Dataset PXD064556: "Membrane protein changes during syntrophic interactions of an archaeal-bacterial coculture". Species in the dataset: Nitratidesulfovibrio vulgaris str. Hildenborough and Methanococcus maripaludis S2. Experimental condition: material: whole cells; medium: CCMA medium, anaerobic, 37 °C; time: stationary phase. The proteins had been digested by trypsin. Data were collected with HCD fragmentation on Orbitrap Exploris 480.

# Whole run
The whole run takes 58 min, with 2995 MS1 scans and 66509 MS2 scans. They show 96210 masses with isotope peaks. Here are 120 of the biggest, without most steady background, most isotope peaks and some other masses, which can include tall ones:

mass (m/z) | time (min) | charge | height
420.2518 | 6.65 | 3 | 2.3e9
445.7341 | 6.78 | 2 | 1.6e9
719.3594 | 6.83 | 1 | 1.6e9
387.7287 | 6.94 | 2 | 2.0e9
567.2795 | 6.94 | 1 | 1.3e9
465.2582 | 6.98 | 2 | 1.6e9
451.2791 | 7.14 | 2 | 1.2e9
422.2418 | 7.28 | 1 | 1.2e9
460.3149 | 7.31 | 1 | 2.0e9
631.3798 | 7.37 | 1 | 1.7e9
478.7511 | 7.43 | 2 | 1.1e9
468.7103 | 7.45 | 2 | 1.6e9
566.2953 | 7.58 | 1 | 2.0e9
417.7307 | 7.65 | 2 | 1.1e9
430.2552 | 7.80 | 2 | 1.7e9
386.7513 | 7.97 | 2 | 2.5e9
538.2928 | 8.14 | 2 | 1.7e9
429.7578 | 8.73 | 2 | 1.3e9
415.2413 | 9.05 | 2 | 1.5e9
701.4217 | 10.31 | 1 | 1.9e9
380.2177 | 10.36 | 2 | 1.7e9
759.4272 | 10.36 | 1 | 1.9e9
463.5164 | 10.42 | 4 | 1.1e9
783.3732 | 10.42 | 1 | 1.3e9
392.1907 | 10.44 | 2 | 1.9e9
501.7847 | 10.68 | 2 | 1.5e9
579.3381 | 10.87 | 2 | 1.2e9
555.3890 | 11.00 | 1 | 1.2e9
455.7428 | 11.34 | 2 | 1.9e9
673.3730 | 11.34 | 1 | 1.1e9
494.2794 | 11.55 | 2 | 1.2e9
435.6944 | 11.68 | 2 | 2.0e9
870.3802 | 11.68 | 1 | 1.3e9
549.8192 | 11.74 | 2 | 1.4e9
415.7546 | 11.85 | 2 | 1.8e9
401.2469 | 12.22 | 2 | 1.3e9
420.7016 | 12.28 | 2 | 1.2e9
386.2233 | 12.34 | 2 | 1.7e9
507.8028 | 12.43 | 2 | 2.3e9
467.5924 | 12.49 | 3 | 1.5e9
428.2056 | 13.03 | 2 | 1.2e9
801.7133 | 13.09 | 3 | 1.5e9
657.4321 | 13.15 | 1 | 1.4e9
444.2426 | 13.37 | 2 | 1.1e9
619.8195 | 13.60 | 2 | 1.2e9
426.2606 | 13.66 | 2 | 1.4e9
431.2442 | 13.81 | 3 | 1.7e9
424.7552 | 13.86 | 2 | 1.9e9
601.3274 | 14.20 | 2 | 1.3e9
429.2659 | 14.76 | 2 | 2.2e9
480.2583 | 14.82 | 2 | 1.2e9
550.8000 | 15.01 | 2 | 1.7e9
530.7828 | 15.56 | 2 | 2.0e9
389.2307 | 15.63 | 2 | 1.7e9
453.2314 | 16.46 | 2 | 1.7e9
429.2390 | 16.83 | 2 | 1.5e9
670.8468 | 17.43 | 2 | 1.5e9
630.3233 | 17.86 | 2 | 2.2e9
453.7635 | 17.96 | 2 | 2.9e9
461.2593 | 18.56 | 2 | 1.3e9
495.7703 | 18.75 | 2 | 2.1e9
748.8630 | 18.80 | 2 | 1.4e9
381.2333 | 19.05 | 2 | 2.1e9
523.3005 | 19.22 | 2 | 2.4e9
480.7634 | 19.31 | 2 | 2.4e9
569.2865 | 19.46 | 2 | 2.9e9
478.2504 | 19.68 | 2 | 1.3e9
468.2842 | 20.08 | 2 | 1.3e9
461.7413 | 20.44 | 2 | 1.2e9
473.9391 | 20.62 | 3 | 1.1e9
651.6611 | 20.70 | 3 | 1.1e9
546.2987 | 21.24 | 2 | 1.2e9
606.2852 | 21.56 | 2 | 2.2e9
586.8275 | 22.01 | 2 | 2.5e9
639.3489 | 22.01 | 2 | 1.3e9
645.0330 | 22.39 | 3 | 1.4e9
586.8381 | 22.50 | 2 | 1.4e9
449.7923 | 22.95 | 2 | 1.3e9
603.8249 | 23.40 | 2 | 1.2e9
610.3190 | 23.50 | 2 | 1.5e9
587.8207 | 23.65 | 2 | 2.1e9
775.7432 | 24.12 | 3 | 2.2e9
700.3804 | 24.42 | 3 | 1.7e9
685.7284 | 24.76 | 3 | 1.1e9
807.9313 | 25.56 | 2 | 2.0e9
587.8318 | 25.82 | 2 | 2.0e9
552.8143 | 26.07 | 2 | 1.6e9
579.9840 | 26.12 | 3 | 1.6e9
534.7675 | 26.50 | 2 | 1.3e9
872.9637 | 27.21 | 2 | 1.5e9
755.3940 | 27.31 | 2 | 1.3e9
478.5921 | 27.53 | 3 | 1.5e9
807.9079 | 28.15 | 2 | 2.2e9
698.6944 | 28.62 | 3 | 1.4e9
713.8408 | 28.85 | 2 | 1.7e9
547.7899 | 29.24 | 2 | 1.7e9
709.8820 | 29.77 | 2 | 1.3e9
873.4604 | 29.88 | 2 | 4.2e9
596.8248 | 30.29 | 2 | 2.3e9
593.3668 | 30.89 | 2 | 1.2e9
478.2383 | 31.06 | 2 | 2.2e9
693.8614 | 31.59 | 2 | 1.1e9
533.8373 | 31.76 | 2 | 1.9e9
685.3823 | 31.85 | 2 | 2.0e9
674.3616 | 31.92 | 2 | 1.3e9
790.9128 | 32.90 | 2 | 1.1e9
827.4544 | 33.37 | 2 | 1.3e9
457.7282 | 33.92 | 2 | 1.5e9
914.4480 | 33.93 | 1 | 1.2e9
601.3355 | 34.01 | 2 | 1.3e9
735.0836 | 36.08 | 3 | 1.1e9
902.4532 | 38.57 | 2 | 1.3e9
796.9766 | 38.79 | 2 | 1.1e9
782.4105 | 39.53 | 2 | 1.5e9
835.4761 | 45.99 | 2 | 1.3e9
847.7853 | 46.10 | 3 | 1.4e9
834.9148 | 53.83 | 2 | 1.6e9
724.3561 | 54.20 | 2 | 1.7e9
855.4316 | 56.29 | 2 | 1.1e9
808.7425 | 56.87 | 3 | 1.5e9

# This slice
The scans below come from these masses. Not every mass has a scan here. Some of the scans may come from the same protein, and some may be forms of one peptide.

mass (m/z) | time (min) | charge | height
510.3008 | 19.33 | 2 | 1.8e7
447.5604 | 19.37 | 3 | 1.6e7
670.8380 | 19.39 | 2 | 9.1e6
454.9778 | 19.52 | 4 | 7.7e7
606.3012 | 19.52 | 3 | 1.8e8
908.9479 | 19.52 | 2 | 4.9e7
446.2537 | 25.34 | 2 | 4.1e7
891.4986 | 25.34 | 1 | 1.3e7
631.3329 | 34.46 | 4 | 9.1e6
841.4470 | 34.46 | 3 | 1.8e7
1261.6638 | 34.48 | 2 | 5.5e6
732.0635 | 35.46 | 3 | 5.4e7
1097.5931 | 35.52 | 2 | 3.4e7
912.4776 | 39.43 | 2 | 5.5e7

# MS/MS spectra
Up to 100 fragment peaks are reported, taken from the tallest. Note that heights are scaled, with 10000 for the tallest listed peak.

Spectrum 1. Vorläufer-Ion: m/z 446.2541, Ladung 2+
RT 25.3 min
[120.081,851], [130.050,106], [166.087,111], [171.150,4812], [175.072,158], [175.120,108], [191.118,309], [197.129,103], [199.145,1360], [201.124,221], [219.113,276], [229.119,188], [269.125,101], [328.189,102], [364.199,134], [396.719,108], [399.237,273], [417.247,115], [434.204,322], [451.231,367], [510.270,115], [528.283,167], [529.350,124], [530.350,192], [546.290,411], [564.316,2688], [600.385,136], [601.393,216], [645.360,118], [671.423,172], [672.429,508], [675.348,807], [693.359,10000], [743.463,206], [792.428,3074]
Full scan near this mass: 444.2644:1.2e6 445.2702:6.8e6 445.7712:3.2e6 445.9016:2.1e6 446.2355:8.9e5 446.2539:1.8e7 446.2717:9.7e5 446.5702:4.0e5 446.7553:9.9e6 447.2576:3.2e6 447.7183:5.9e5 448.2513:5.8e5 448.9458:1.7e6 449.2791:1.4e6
Annotated peaks: y1 (166.087) | y3 (451.231) | y4 (564.316) | y5 (693.359) | y6 (792.428) | y6++ (396.719) | b2 (199.145) | b3 (328.189) | y3-NH3 (434.204) | y5-H2O (675.348) | a2 (171.150) | VE-CO internal (201.124) | VE internal (229.119) | EIR internal (399.237) | EIRE internal (528.283) | imm F (120.081)
Leading candidate: VVEIREF
Confidence in the match: very strong, 99%

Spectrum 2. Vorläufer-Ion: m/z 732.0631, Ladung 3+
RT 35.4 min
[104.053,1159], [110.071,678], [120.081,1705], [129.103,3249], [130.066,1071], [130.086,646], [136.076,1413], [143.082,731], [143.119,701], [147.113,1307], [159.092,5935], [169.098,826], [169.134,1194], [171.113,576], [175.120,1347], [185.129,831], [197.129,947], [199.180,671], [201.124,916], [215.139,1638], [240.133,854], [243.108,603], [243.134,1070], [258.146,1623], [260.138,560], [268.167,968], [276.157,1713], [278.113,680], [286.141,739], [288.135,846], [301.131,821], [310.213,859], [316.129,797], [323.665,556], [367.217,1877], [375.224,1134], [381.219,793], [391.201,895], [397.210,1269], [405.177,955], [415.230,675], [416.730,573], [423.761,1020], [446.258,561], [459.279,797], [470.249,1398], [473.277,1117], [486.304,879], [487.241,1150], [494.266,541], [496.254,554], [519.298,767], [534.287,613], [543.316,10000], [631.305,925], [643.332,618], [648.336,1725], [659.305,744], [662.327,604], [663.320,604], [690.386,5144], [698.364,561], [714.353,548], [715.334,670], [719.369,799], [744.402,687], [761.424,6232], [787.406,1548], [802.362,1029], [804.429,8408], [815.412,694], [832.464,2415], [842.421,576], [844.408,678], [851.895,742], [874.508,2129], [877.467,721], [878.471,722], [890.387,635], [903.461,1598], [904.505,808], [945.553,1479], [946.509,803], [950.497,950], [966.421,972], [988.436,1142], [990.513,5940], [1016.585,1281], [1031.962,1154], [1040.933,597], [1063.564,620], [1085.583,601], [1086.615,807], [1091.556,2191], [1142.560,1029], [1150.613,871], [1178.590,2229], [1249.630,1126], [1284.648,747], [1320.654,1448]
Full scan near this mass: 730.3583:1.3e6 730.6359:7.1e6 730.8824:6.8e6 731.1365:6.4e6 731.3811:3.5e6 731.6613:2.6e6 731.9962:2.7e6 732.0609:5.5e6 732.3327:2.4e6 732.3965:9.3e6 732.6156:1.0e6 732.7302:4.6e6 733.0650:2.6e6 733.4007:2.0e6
Annotated peaks: y1 (147.113) | y2 (276.157) | y3 (375.224) | y4 (446.258) | y5 (543.316) | y6 (690.386) | y7 (804.429) | y8 (990.513) | y9 (1091.556) | y10 (1178.590) | y11 (1249.630) | y12 (1320.654) | b2 (243.134) | b4 (534.287) | b5 (648.336) | b6 (761.424) | b6++ (381.219) | b7 (874.508) | b8 (945.553) | b8++ (473.277) | b9 (1016.585) | y1-H2O (129.103) | y1-NH3 (130.086) | y2-H2O (258.146) | y2-NH3++ (130.066) | y7-NH3 (787.406) | y8-NH3++ (487.241) | y16-H2O++ (903.461) | b5-NH3 (631.305) | b6-NH3 (744.402) | a2 (215.139) | AA internal (143.082) | AV-CO internal (143.119) | PA internal (169.098) | AV internal (171.113) | IA internal (185.129) | PAV internal (268.167) | YN internal (278.113) | TW internal (288.135) | WN internal (301.131) | YNI internal (391.201) | PAVE internal (397.210) | KYNI internal (519.298) | imm F (120.081) | imm Y (136.076) | imm W (159.092)
Leading candidate: IEKYNIIAASTWNFPAVEK
Confidence in the match: very strong, 99%

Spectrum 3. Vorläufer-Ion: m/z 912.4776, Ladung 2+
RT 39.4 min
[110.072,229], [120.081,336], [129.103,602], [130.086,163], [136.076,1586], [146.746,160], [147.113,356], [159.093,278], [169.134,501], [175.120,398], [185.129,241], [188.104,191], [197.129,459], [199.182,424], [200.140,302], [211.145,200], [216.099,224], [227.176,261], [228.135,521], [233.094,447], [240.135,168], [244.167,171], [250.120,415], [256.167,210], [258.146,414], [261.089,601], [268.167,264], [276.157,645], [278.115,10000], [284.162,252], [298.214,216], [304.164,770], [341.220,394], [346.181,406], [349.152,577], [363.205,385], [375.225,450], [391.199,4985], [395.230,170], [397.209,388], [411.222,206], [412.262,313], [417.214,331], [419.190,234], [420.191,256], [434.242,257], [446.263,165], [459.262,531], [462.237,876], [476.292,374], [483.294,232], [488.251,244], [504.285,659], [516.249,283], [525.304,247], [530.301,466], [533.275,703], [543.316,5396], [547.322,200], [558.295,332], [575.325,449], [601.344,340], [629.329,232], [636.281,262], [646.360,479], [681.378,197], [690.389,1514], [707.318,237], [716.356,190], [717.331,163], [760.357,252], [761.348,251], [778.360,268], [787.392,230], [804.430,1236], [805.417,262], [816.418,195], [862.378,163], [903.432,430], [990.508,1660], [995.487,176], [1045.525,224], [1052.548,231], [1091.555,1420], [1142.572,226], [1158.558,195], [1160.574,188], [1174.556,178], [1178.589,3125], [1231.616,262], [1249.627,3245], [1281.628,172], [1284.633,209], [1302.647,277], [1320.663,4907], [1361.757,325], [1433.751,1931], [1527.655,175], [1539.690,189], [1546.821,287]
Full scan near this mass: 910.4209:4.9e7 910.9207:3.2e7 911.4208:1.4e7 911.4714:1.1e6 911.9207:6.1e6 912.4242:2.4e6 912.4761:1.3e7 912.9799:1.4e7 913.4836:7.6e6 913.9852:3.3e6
Relative to scan 2, the neutral mass is about 370.23 Da lighter. Recurring here: scan 2's y5, y6, y7, y8, y9, y10, y11 and y12. Moved by the same mass: that scan's b5 to 278.115 (b2 here), b6 to 391.199 (b3 here), b7 to 504.285 (b4 here), b8 to 575.325 (b5 here), b9 to 646.360 (b6 here).
Annotated peaks: y1 (147.113) | y2 (276.157) | y3 (375.225) | y4 (446.263) | y5 (543.316) | y6 (690.389) | y7 (804.430) | y8 (990.508) | y9 (1091.555) | y10 (1178.589) | y11 (1249.627) | y12 (1320.663) | y13 (1433.751) | y14 (1546.821) | b2 (278.115) | b3 (391.199) | b4 (504.285) | b5 (575.325) | b6 (646.360) | b11 (1281.628) | y1-H2O (129.103) | y1-NH3 (130.086) | y2-H2O (258.146) | y5-H2O (525.304) | y10-H2O (1160.574) | y11-H2O (1231.616) | y12-H2O (1302.647) | b2-NH3 (261.089) | b5-NH3 (558.295) | b6-NH3 (629.329) | a2 (250.120) | a3 (363.205) | a4 (476.292) | a5 (547.322) | IA internal (185.129) | II-CO internal (199.182) | NI-CO internal (200.140) | II internal (227.176) | NI internal (228.135) | IAA internal (256.167) | PAV internal (268.167) | IIA internal (298.214) | NII internal (341.220) | PAVE internal (397.209) | imm F (120.081) | imm Y (136.076) | imm W (159.093)
Leading candidate: YNIIAASTWNFPAVEK
Confidence in the match: very strong, 99%

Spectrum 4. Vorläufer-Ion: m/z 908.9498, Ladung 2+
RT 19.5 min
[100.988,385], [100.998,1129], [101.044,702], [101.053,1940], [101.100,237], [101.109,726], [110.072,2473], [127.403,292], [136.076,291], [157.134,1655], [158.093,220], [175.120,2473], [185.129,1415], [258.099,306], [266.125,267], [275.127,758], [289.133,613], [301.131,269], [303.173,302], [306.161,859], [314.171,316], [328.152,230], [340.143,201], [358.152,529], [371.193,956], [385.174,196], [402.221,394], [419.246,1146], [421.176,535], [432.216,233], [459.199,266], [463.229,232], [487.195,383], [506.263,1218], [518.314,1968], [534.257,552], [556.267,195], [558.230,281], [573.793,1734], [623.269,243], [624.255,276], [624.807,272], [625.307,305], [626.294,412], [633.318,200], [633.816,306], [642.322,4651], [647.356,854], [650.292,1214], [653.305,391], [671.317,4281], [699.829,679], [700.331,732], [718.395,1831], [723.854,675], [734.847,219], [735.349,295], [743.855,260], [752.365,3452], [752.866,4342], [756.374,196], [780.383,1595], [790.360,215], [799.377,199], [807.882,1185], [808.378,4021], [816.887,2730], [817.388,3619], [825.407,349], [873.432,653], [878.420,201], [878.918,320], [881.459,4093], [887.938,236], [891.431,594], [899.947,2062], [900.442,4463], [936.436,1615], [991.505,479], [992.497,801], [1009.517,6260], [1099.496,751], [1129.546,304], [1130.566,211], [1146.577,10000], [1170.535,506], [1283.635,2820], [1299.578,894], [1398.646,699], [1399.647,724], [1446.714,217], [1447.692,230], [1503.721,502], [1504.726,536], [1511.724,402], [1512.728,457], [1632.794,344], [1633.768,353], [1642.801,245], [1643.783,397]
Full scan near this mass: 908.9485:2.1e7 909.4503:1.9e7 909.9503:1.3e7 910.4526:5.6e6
Annotated peaks: y1 (175.120) | y2 (306.161) | y3 (419.246) | y4 (518.314) | y5 (647.356) | y6 (718.395) | y7 (881.459) | y8 (1009.517) | y9 (1146.577) | y9++ (573.793) | y10 (1283.635) | y10++ (642.322) | y11++ (723.854) | y12 (1503.721) | y12++ (752.365) | y13++ (816.887) | y14++ (873.432) | b2 (185.129) | b3 (314.171) | b4 (371.193) | b5 (534.257) | b6 (671.317) | b7 (808.378) | b8 (936.436) | b9 (1099.496) | b10 (1170.535) | b11 (1299.578) | b11++ (650.292) | b12 (1398.646) | b12++ (699.829) | b13 (1511.724) | b13++ (756.374) | y1-NH3 (158.093) | y2-NH3 (289.133) | y3-NH3 (402.221) | y8-H2O (991.505) | y8-NH3 (992.497) | y9-NH3 (1129.546) | y10-H2O++ (633.318) | y12-NH3++ (743.855) | y13-H2O++ (807.882) | b6-H2O (653.305) | b7-H2O (790.360) | a2 (157.134) | a5 (506.263) | a7 (780.383) | parent-H2O++ (899.947) | parent-NH3++ (900.442) | HQ internal (266.125) | HH internal (275.127) | YH internal (301.131) | GYH internal (358.152) | EGYH internal (487.195) | imm H (110.072) | imm Y (136.076) | y10-H2O++ M+1 (633.816) | b12++ M+1 (700.331) | y12++ M+1 (752.866) | y13++ M+1 (817.388) | b12 M+1 (1399.647) | y12 M+1 (1504.726) | b13 M+1 (1512.728)
Leading candidate: AIEGYHHQYAEVIMR
Confidence in the match: very strong, 99%

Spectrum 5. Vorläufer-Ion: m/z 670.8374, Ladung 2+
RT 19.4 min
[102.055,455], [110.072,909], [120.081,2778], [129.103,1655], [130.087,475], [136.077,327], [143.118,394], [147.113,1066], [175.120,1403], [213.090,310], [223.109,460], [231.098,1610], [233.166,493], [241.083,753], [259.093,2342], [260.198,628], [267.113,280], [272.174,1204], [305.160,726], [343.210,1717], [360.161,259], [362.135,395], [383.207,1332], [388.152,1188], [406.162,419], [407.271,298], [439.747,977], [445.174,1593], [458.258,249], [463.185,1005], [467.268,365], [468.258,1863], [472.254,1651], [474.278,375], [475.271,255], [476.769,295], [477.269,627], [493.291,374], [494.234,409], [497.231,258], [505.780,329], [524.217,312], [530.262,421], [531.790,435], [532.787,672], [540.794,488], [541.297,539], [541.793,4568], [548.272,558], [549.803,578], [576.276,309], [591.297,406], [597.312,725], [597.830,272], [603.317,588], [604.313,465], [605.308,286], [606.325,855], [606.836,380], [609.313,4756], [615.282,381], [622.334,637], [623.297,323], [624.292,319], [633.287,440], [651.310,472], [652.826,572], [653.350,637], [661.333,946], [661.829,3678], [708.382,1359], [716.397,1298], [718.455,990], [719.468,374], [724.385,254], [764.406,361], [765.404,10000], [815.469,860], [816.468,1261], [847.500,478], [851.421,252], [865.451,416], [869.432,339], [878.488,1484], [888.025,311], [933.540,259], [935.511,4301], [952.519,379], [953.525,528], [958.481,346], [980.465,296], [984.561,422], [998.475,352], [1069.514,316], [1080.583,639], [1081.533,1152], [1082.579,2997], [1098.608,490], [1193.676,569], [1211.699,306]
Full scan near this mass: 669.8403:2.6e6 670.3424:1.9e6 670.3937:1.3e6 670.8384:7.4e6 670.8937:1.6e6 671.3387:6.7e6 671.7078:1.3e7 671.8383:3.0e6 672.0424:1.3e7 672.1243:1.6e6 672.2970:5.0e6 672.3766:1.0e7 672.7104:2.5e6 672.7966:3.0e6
Annotated peaks: y1 (175.120) | y2 (272.174) | y3 (343.210) | y4 (472.254) | y5 (609.313) | y6 (708.382) | y7 (765.404) | y7++ (383.207) | y8 (878.488) | y8++ (439.747) | y9 (935.511) | y9++ (468.258) | y10 (1082.579) | y10++ (541.793) | b2 (259.093) | b3 (406.162) | b4 (463.185) | b6 (633.287) | y5-H2O (591.297) | y10-H2O++ (532.787) | y11-H2O++ (597.312) | b2-H2O (241.083) | b3-H2O (388.152) | b4-H2O (445.174) | b6-H2O (615.282) | a1 (102.055) | a2 (231.098) | parent-H2O++ (661.829) | imm H (110.072) | imm F (120.081)
Leading candidate: EEFGIGVHEAPR
Confidence in the match: very strong, 99%
Likely co-fragmented peptide: KLNHEPITFLK [z=2] - y1 (147.113) | y2 (260.198) | b4 (493.291) | b5 (622.334) | y6 (718.455) | y7 (847.500) | y8 (984.561) | b9 (1080.583) | b10 (1193.676)

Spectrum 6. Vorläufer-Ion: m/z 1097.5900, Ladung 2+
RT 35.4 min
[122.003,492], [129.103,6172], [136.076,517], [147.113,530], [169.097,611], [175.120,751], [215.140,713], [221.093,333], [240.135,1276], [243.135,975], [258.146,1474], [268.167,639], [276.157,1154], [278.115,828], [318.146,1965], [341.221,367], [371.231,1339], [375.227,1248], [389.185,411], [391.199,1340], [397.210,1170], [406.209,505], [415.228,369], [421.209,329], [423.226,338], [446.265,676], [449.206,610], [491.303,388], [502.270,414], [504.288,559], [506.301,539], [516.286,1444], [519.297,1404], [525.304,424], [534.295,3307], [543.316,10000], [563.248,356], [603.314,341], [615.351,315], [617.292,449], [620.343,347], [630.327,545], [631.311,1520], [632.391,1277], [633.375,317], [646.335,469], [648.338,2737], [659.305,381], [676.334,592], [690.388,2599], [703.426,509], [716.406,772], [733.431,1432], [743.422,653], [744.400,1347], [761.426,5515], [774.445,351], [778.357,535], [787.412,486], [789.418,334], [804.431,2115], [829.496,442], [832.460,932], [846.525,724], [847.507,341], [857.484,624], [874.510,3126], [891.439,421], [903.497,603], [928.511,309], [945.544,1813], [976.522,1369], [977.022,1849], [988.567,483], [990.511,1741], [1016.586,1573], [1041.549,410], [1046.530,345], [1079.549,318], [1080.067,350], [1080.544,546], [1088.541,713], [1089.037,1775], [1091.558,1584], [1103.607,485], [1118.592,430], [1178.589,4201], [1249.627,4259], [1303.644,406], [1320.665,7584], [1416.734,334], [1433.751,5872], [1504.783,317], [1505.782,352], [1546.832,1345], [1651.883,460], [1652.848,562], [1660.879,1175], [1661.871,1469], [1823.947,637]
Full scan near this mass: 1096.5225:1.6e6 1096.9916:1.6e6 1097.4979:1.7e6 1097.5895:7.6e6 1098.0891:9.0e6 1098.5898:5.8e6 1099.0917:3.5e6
The same neutral mass as scan 2, at another charge and at about the same time. The peaks in common include that scan's y5, y6, y7, y8, y9, y10, y11 and y12.
Annotated peaks: y1 (147.113) | y2 (276.157) | y3 (375.227) | y4 (446.265) | y5 (543.316) | y6 (690.388) | y7 (804.431) | y8 (990.511) | y9 (1091.558) | y10 (1178.589) | y11 (1249.627) | y12 (1320.665) | y13 (1433.751) | y14 (1546.832) | y15 (1660.879) | y16 (1823.947) | y17++ (976.522) | b2 (243.135) | b3 (371.231) | b4 (534.295) | b5 (648.338) | b6 (761.426) | b7 (874.510) | b8 (945.544) | b9 (1016.586) | b10 (1103.607) | b13 (1504.783) | y1-H2O (129.103) | y2-H2O (258.146) | y5-H2O (525.304) | y12-NH3 (1303.644) | y13-NH3 (1416.734) | b4-H2O (516.286) | b5-H2O (630.327) | b5-NH3 (631.311) | b6-NH3 (744.400) | b7-NH3 (857.484) | b8-NH3 (928.511) | a2 (215.140) | a4 (506.301) | a5 (620.343) | a6 (733.431) | PA internal (169.097) | PAV internal (268.167) | YN internal (278.115) | NII internal (341.221) | YNI internal (391.199) | PAVE internal (397.210) | KYN internal (406.209) | EKY internal (421.209) | YNII internal (504.288) | KYNI internal (519.297) | imm Y (136.076) | y17++ M+1 (977.022) | b13 M+1 (1505.782) | y15 M+1 (1661.871)
Leading candidate: IEKYNIIAASTWNFPAVEK
Confidence in the match: very strong, 99%

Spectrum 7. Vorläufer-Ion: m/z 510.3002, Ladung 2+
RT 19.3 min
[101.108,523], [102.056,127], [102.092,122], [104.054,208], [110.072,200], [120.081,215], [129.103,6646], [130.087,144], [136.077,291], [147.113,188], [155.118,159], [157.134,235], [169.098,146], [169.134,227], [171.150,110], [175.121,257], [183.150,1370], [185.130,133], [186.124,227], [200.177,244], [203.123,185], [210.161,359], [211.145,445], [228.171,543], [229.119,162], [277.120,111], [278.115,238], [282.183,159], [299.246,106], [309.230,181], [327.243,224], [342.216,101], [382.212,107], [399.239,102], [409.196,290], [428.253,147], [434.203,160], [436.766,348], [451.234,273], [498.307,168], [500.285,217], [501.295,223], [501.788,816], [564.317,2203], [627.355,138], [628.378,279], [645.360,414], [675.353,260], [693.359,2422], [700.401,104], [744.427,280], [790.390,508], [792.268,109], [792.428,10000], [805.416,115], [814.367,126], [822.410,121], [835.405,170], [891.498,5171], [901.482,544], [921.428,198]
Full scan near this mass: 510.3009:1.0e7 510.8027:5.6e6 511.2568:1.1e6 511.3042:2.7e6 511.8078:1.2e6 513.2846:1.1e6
Compared with scan 1, the neutral mass is about 128.09 Da heavier. Shared peaks include scan 1's y3, y4, y5 and y6. Shifted by that mass: that scan's b2 to 327.243 (b3 here).
Annotated peaks: y3 (451.234) | y4 (564.317) | y5 (693.359) | y6 (792.428) | y7 (891.498) | b2 (228.171) | b3 (327.243) | y2-H2O (277.120) | y3-NH3 (434.203) | y5-H2O (675.353) | b2-H2O (210.161) | b2-NH3 (211.145) | b3-H2O (309.230) | a1 (101.108) | a2 (200.177) | a3 (299.246) | parent-H2O++ (501.295) | parent-NH3++ (501.788) | VE internal (229.119) | EIR internal (399.239) | VEIR internal (498.307) | imm E (102.056) | imm F (120.081)
Leading candidate: KVVEIREF
Confidence in the match: very strong, 99%

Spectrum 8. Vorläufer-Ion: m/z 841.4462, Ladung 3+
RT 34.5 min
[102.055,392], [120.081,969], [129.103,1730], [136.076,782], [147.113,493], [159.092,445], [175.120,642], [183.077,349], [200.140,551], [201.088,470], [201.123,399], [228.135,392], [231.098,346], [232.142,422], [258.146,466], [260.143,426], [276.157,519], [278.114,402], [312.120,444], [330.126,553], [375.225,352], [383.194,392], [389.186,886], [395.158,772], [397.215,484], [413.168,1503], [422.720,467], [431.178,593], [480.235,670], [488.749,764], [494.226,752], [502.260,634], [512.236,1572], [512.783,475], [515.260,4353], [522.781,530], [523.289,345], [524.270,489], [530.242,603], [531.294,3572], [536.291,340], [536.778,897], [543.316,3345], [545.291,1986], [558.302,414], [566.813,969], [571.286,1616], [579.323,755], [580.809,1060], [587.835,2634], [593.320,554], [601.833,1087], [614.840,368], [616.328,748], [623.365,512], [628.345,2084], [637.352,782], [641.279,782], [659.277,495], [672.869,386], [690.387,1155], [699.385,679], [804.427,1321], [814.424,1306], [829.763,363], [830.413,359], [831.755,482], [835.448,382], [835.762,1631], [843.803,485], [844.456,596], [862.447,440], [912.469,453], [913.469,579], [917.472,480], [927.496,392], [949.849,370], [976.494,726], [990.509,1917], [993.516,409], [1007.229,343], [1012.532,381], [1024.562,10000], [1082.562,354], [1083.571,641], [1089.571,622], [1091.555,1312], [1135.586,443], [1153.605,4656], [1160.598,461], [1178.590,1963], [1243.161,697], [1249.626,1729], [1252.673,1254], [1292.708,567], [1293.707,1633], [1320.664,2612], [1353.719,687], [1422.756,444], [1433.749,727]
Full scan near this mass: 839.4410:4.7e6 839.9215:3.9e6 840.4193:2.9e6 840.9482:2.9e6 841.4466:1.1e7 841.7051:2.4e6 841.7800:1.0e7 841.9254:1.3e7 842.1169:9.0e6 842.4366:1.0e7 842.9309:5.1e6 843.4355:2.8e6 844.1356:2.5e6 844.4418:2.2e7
Against scan 2, the neutral mass is about 328.15 Da heavier. Recurring here: scan 2's y5, y6, y7, y8, y9, y10, y11 and y12. Shifted by that mass, divided by the ion's charge: that scan's b2 to 571.286 (b5 here), b4 to 862.447 (b7 here), b5 to 976.494 (b8 here), b6 to 1089.571 (b9 here), b6++ to 545.291 (b9++ here).
Annotated peaks: y1 (147.113) | y2 (276.157) | y3 (375.225) | y5 (543.316) | y6 (690.387) | y7 (804.427) | y8 (990.509) | y9 (1091.555) | y10 (1178.590) | y11 (1249.626) | y12 (1320.664) | y13 (1433.749) | y16++ (912.469) | b5 (571.286) | b6 (699.385) | b7 (862.447) | b8 (976.494) | b8++ (488.749) | b9 (1089.571) | b9++ (545.291) | b10++ (601.833) | b11++ (637.352) | b12++ (672.869) | y1-H2O (129.103) | y2-H2O (258.146) | b7-H2O++ (422.720) | b8-NH3++ (480.235) | b9-NH3++ (536.778) | b10-NH3++ (593.320) | b11-H2O++ (628.345) | parent-H2O+++ (835.448) | parent-NH3+++ (835.762) | imm E (102.055) | imm F (120.081) | imm Y (136.076) | imm W (159.092)
Leading candidate: DGRIEKYNIIAASTWNFPAVEK
Confidence in the match: very strong, 99%
Likely co-fragmented peptide: EAETVEPLWLPGEGR [z=2] - y1 (175.120) | b2 (201.088) | y2 (232.142) | b4 (431.178) | y5 (515.260) | y7 (814.424) | y9 (1024.562) | y10 (1153.605) | y11 (1252.673) | y12 (1353.719)

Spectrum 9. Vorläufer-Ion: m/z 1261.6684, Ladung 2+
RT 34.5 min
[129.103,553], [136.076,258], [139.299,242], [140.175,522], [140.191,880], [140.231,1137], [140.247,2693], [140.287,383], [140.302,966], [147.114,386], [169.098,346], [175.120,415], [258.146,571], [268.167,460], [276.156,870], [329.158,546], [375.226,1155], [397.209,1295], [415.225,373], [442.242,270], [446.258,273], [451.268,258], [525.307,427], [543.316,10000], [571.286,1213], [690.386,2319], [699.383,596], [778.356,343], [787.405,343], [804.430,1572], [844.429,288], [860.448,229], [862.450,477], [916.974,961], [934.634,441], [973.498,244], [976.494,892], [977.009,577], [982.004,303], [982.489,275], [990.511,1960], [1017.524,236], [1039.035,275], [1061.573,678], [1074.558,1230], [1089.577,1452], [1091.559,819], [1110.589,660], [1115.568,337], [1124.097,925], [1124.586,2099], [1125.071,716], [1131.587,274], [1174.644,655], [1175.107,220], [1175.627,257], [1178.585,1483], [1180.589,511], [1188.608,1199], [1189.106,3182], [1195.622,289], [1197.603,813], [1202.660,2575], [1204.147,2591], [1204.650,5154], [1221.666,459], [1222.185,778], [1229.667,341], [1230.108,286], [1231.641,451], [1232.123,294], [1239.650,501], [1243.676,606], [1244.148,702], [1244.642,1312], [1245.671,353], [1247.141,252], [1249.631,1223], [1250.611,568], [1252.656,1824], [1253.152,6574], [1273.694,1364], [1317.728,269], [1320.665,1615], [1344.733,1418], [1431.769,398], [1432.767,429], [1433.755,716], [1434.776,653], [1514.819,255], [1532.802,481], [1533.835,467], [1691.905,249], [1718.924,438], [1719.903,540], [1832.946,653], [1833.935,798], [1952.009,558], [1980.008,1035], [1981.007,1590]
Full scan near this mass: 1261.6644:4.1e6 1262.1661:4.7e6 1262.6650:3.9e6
Same neutral mass as scan 8, in a different charge state and at about the same time. Shared peaks include that scan's y6, y7, y8, y9, y10, y11, y12 and y13.
Annotated peaks: y1 (147.114) | y2 (276.156) | y3 (375.226) | y4 (446.258) | y5 (543.316) | y6 (690.386) | y7 (804.430) | y8 (990.511) | y9 (1091.559) | y10 (1178.585) | y11 (1249.631) | y12 (1320.665) | y13 (1433.755) | y20++ (1175.627) | y21++ (1204.147) | b3 (329.158) | b4 (442.242) | b5 (571.286) | b6 (699.383) | b7 (862.450) | b8 (976.494) | b9 (1089.577) | b10 (1202.660) | b11 (1273.694) | b12 (1344.733) | b13 (1431.769) | b14 (1532.802) | b16 (1832.946) | b16++ (916.974) | b17 (1980.008) | b18++ (1039.035) | b19++ (1074.558) | b20++ (1124.097) | b21++ (1188.608) | y1-H2O (129.103) | y2-H2O (258.146) | y5-H2O (525.307) | y7-NH3 (787.405) | b7-H2O (844.429) | b14-H2O (1514.819) | b17-NH3++ (982.004) | b20-NH3++ (1115.568) | a9 (1061.573) | a17 (1952.009) | parent-H2O++ (1252.656) | parent-NH3++ (1253.152) | PA internal (169.098) | PAV internal (268.167) | PAVE internal (397.209) | imm Y (136.076) | b21++ M+1 (1189.106) | y21++ M+1 (1204.650) | b13 M+1 (1432.767) | b16 M+1 (1833.935) | b17 M+1 (1981.007)
Leading candidate: DGRIEKYNIIAASTWNFPAVEK
Confidence in the match: very strong, 99%

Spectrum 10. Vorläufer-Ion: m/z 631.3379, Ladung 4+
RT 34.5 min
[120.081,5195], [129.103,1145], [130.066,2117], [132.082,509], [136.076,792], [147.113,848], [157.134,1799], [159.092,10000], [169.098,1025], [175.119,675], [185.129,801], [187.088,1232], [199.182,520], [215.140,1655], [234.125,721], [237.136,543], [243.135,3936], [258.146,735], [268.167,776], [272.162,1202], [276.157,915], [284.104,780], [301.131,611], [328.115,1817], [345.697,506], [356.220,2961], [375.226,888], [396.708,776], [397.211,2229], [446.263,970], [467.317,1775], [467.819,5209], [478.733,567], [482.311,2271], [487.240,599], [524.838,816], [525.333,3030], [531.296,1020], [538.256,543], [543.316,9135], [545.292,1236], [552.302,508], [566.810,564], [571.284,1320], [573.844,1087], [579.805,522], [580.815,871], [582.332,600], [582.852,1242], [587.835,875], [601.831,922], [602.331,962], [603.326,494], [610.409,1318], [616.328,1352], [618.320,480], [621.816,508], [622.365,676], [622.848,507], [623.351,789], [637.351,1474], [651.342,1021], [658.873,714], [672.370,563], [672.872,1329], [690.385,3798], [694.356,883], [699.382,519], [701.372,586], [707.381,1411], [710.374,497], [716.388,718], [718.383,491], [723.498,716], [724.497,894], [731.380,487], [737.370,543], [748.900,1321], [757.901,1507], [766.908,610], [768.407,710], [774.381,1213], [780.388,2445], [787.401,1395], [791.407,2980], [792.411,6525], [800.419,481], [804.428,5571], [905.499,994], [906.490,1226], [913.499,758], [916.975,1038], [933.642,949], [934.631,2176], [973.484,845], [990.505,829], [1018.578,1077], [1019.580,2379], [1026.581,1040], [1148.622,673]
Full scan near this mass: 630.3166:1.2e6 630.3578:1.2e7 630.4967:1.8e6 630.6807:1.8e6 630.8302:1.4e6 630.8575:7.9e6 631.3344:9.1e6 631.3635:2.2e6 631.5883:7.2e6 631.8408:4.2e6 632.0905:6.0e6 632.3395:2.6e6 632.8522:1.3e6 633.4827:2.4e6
Same neutral mass as scan 9, at another charge and at about the same time. Shared peaks include scan 9's y1, y2, y3, y4, y5, y6, y7 and y8.
Annotated peaks: y1 (147.113) | y2 (276.157) | y3 (375.226) | y4 (446.263) | y5 (543.316) | y5++ (272.162) | y6 (690.385) | y6++ (345.697) | y7 (804.428) | y8 (990.505) | y17+++ (651.342) | y18+++ (694.356) | b5 (571.284) | b6 (699.382) | b9++ (545.292) | b10++ (601.831) | b11++ (637.351) | b12++ (672.872) | b13++ (716.388) | b14++ (766.908) | b16++ (916.975) | y1-H2O (129.103) | y2-H2O (258.146) | y6-H2O (672.370) | y7-NH3 (787.401) | y8-NH3 (973.484) | y8-NH3++ (487.240) | b13-H2O++ (707.381) | b14-H2O++ (757.901) | IA-CO internal (157.134) | PA internal (169.098) | IA internal (185.129) | IE-CO internal (215.140) | IE internal (243.135) | PAV internal (268.167) | WN internal (301.131) | PAVE internal (397.211) | imm F (120.081) | imm Y (136.076) | imm W (159.092) | b10++ M+1 (602.331)
Leading candidate: DGRIEKYNIIAASTWNFPAVEK
Confidence in the match: very strong, 99%

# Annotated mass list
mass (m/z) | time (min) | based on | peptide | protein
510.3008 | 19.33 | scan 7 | KVVEIREF | fruA
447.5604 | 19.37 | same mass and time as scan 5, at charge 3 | EEFGIGVHEAPR | fruA
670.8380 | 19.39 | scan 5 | EEFGIGVHEAPR | fruA
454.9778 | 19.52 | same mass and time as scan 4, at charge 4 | AIEGYHHQYAEVIMR | fruA
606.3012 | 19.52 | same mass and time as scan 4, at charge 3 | AIEGYHHQYAEVIMR | fruA
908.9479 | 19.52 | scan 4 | AIEGYHHQYAEVIMR | fruA
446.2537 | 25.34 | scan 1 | VVEIREF | fruA
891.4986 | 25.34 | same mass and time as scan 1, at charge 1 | VVEIREF | fruA
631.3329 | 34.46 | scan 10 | DGRIEKYNIIAASTWNFPAVEK | fruA
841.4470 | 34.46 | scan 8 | DGRIEKYNIIAASTWNFPAVEK | fruA
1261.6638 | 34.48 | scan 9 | DGRIEKYNIIAASTWNFPAVEK | fruA
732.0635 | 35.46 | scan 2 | IEKYNIIAASTWNFPAVEK | fruA
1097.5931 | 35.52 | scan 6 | IEKYNIIAASTWNFPAVEK | fruA
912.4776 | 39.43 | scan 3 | YNIIAASTWNFPAVEK | fruA

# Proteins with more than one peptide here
- Scans 1, 2, 3, 4, 5, 6, 7, 8, 9 and 10: 7 peptides of Coenzyme F420 hydrogenase subunit alpha (fruA, Q6LXG9, Methanococcus maripaludis). These scans cover residues 327-338, 350-386 and 407-414 of its 414 residues.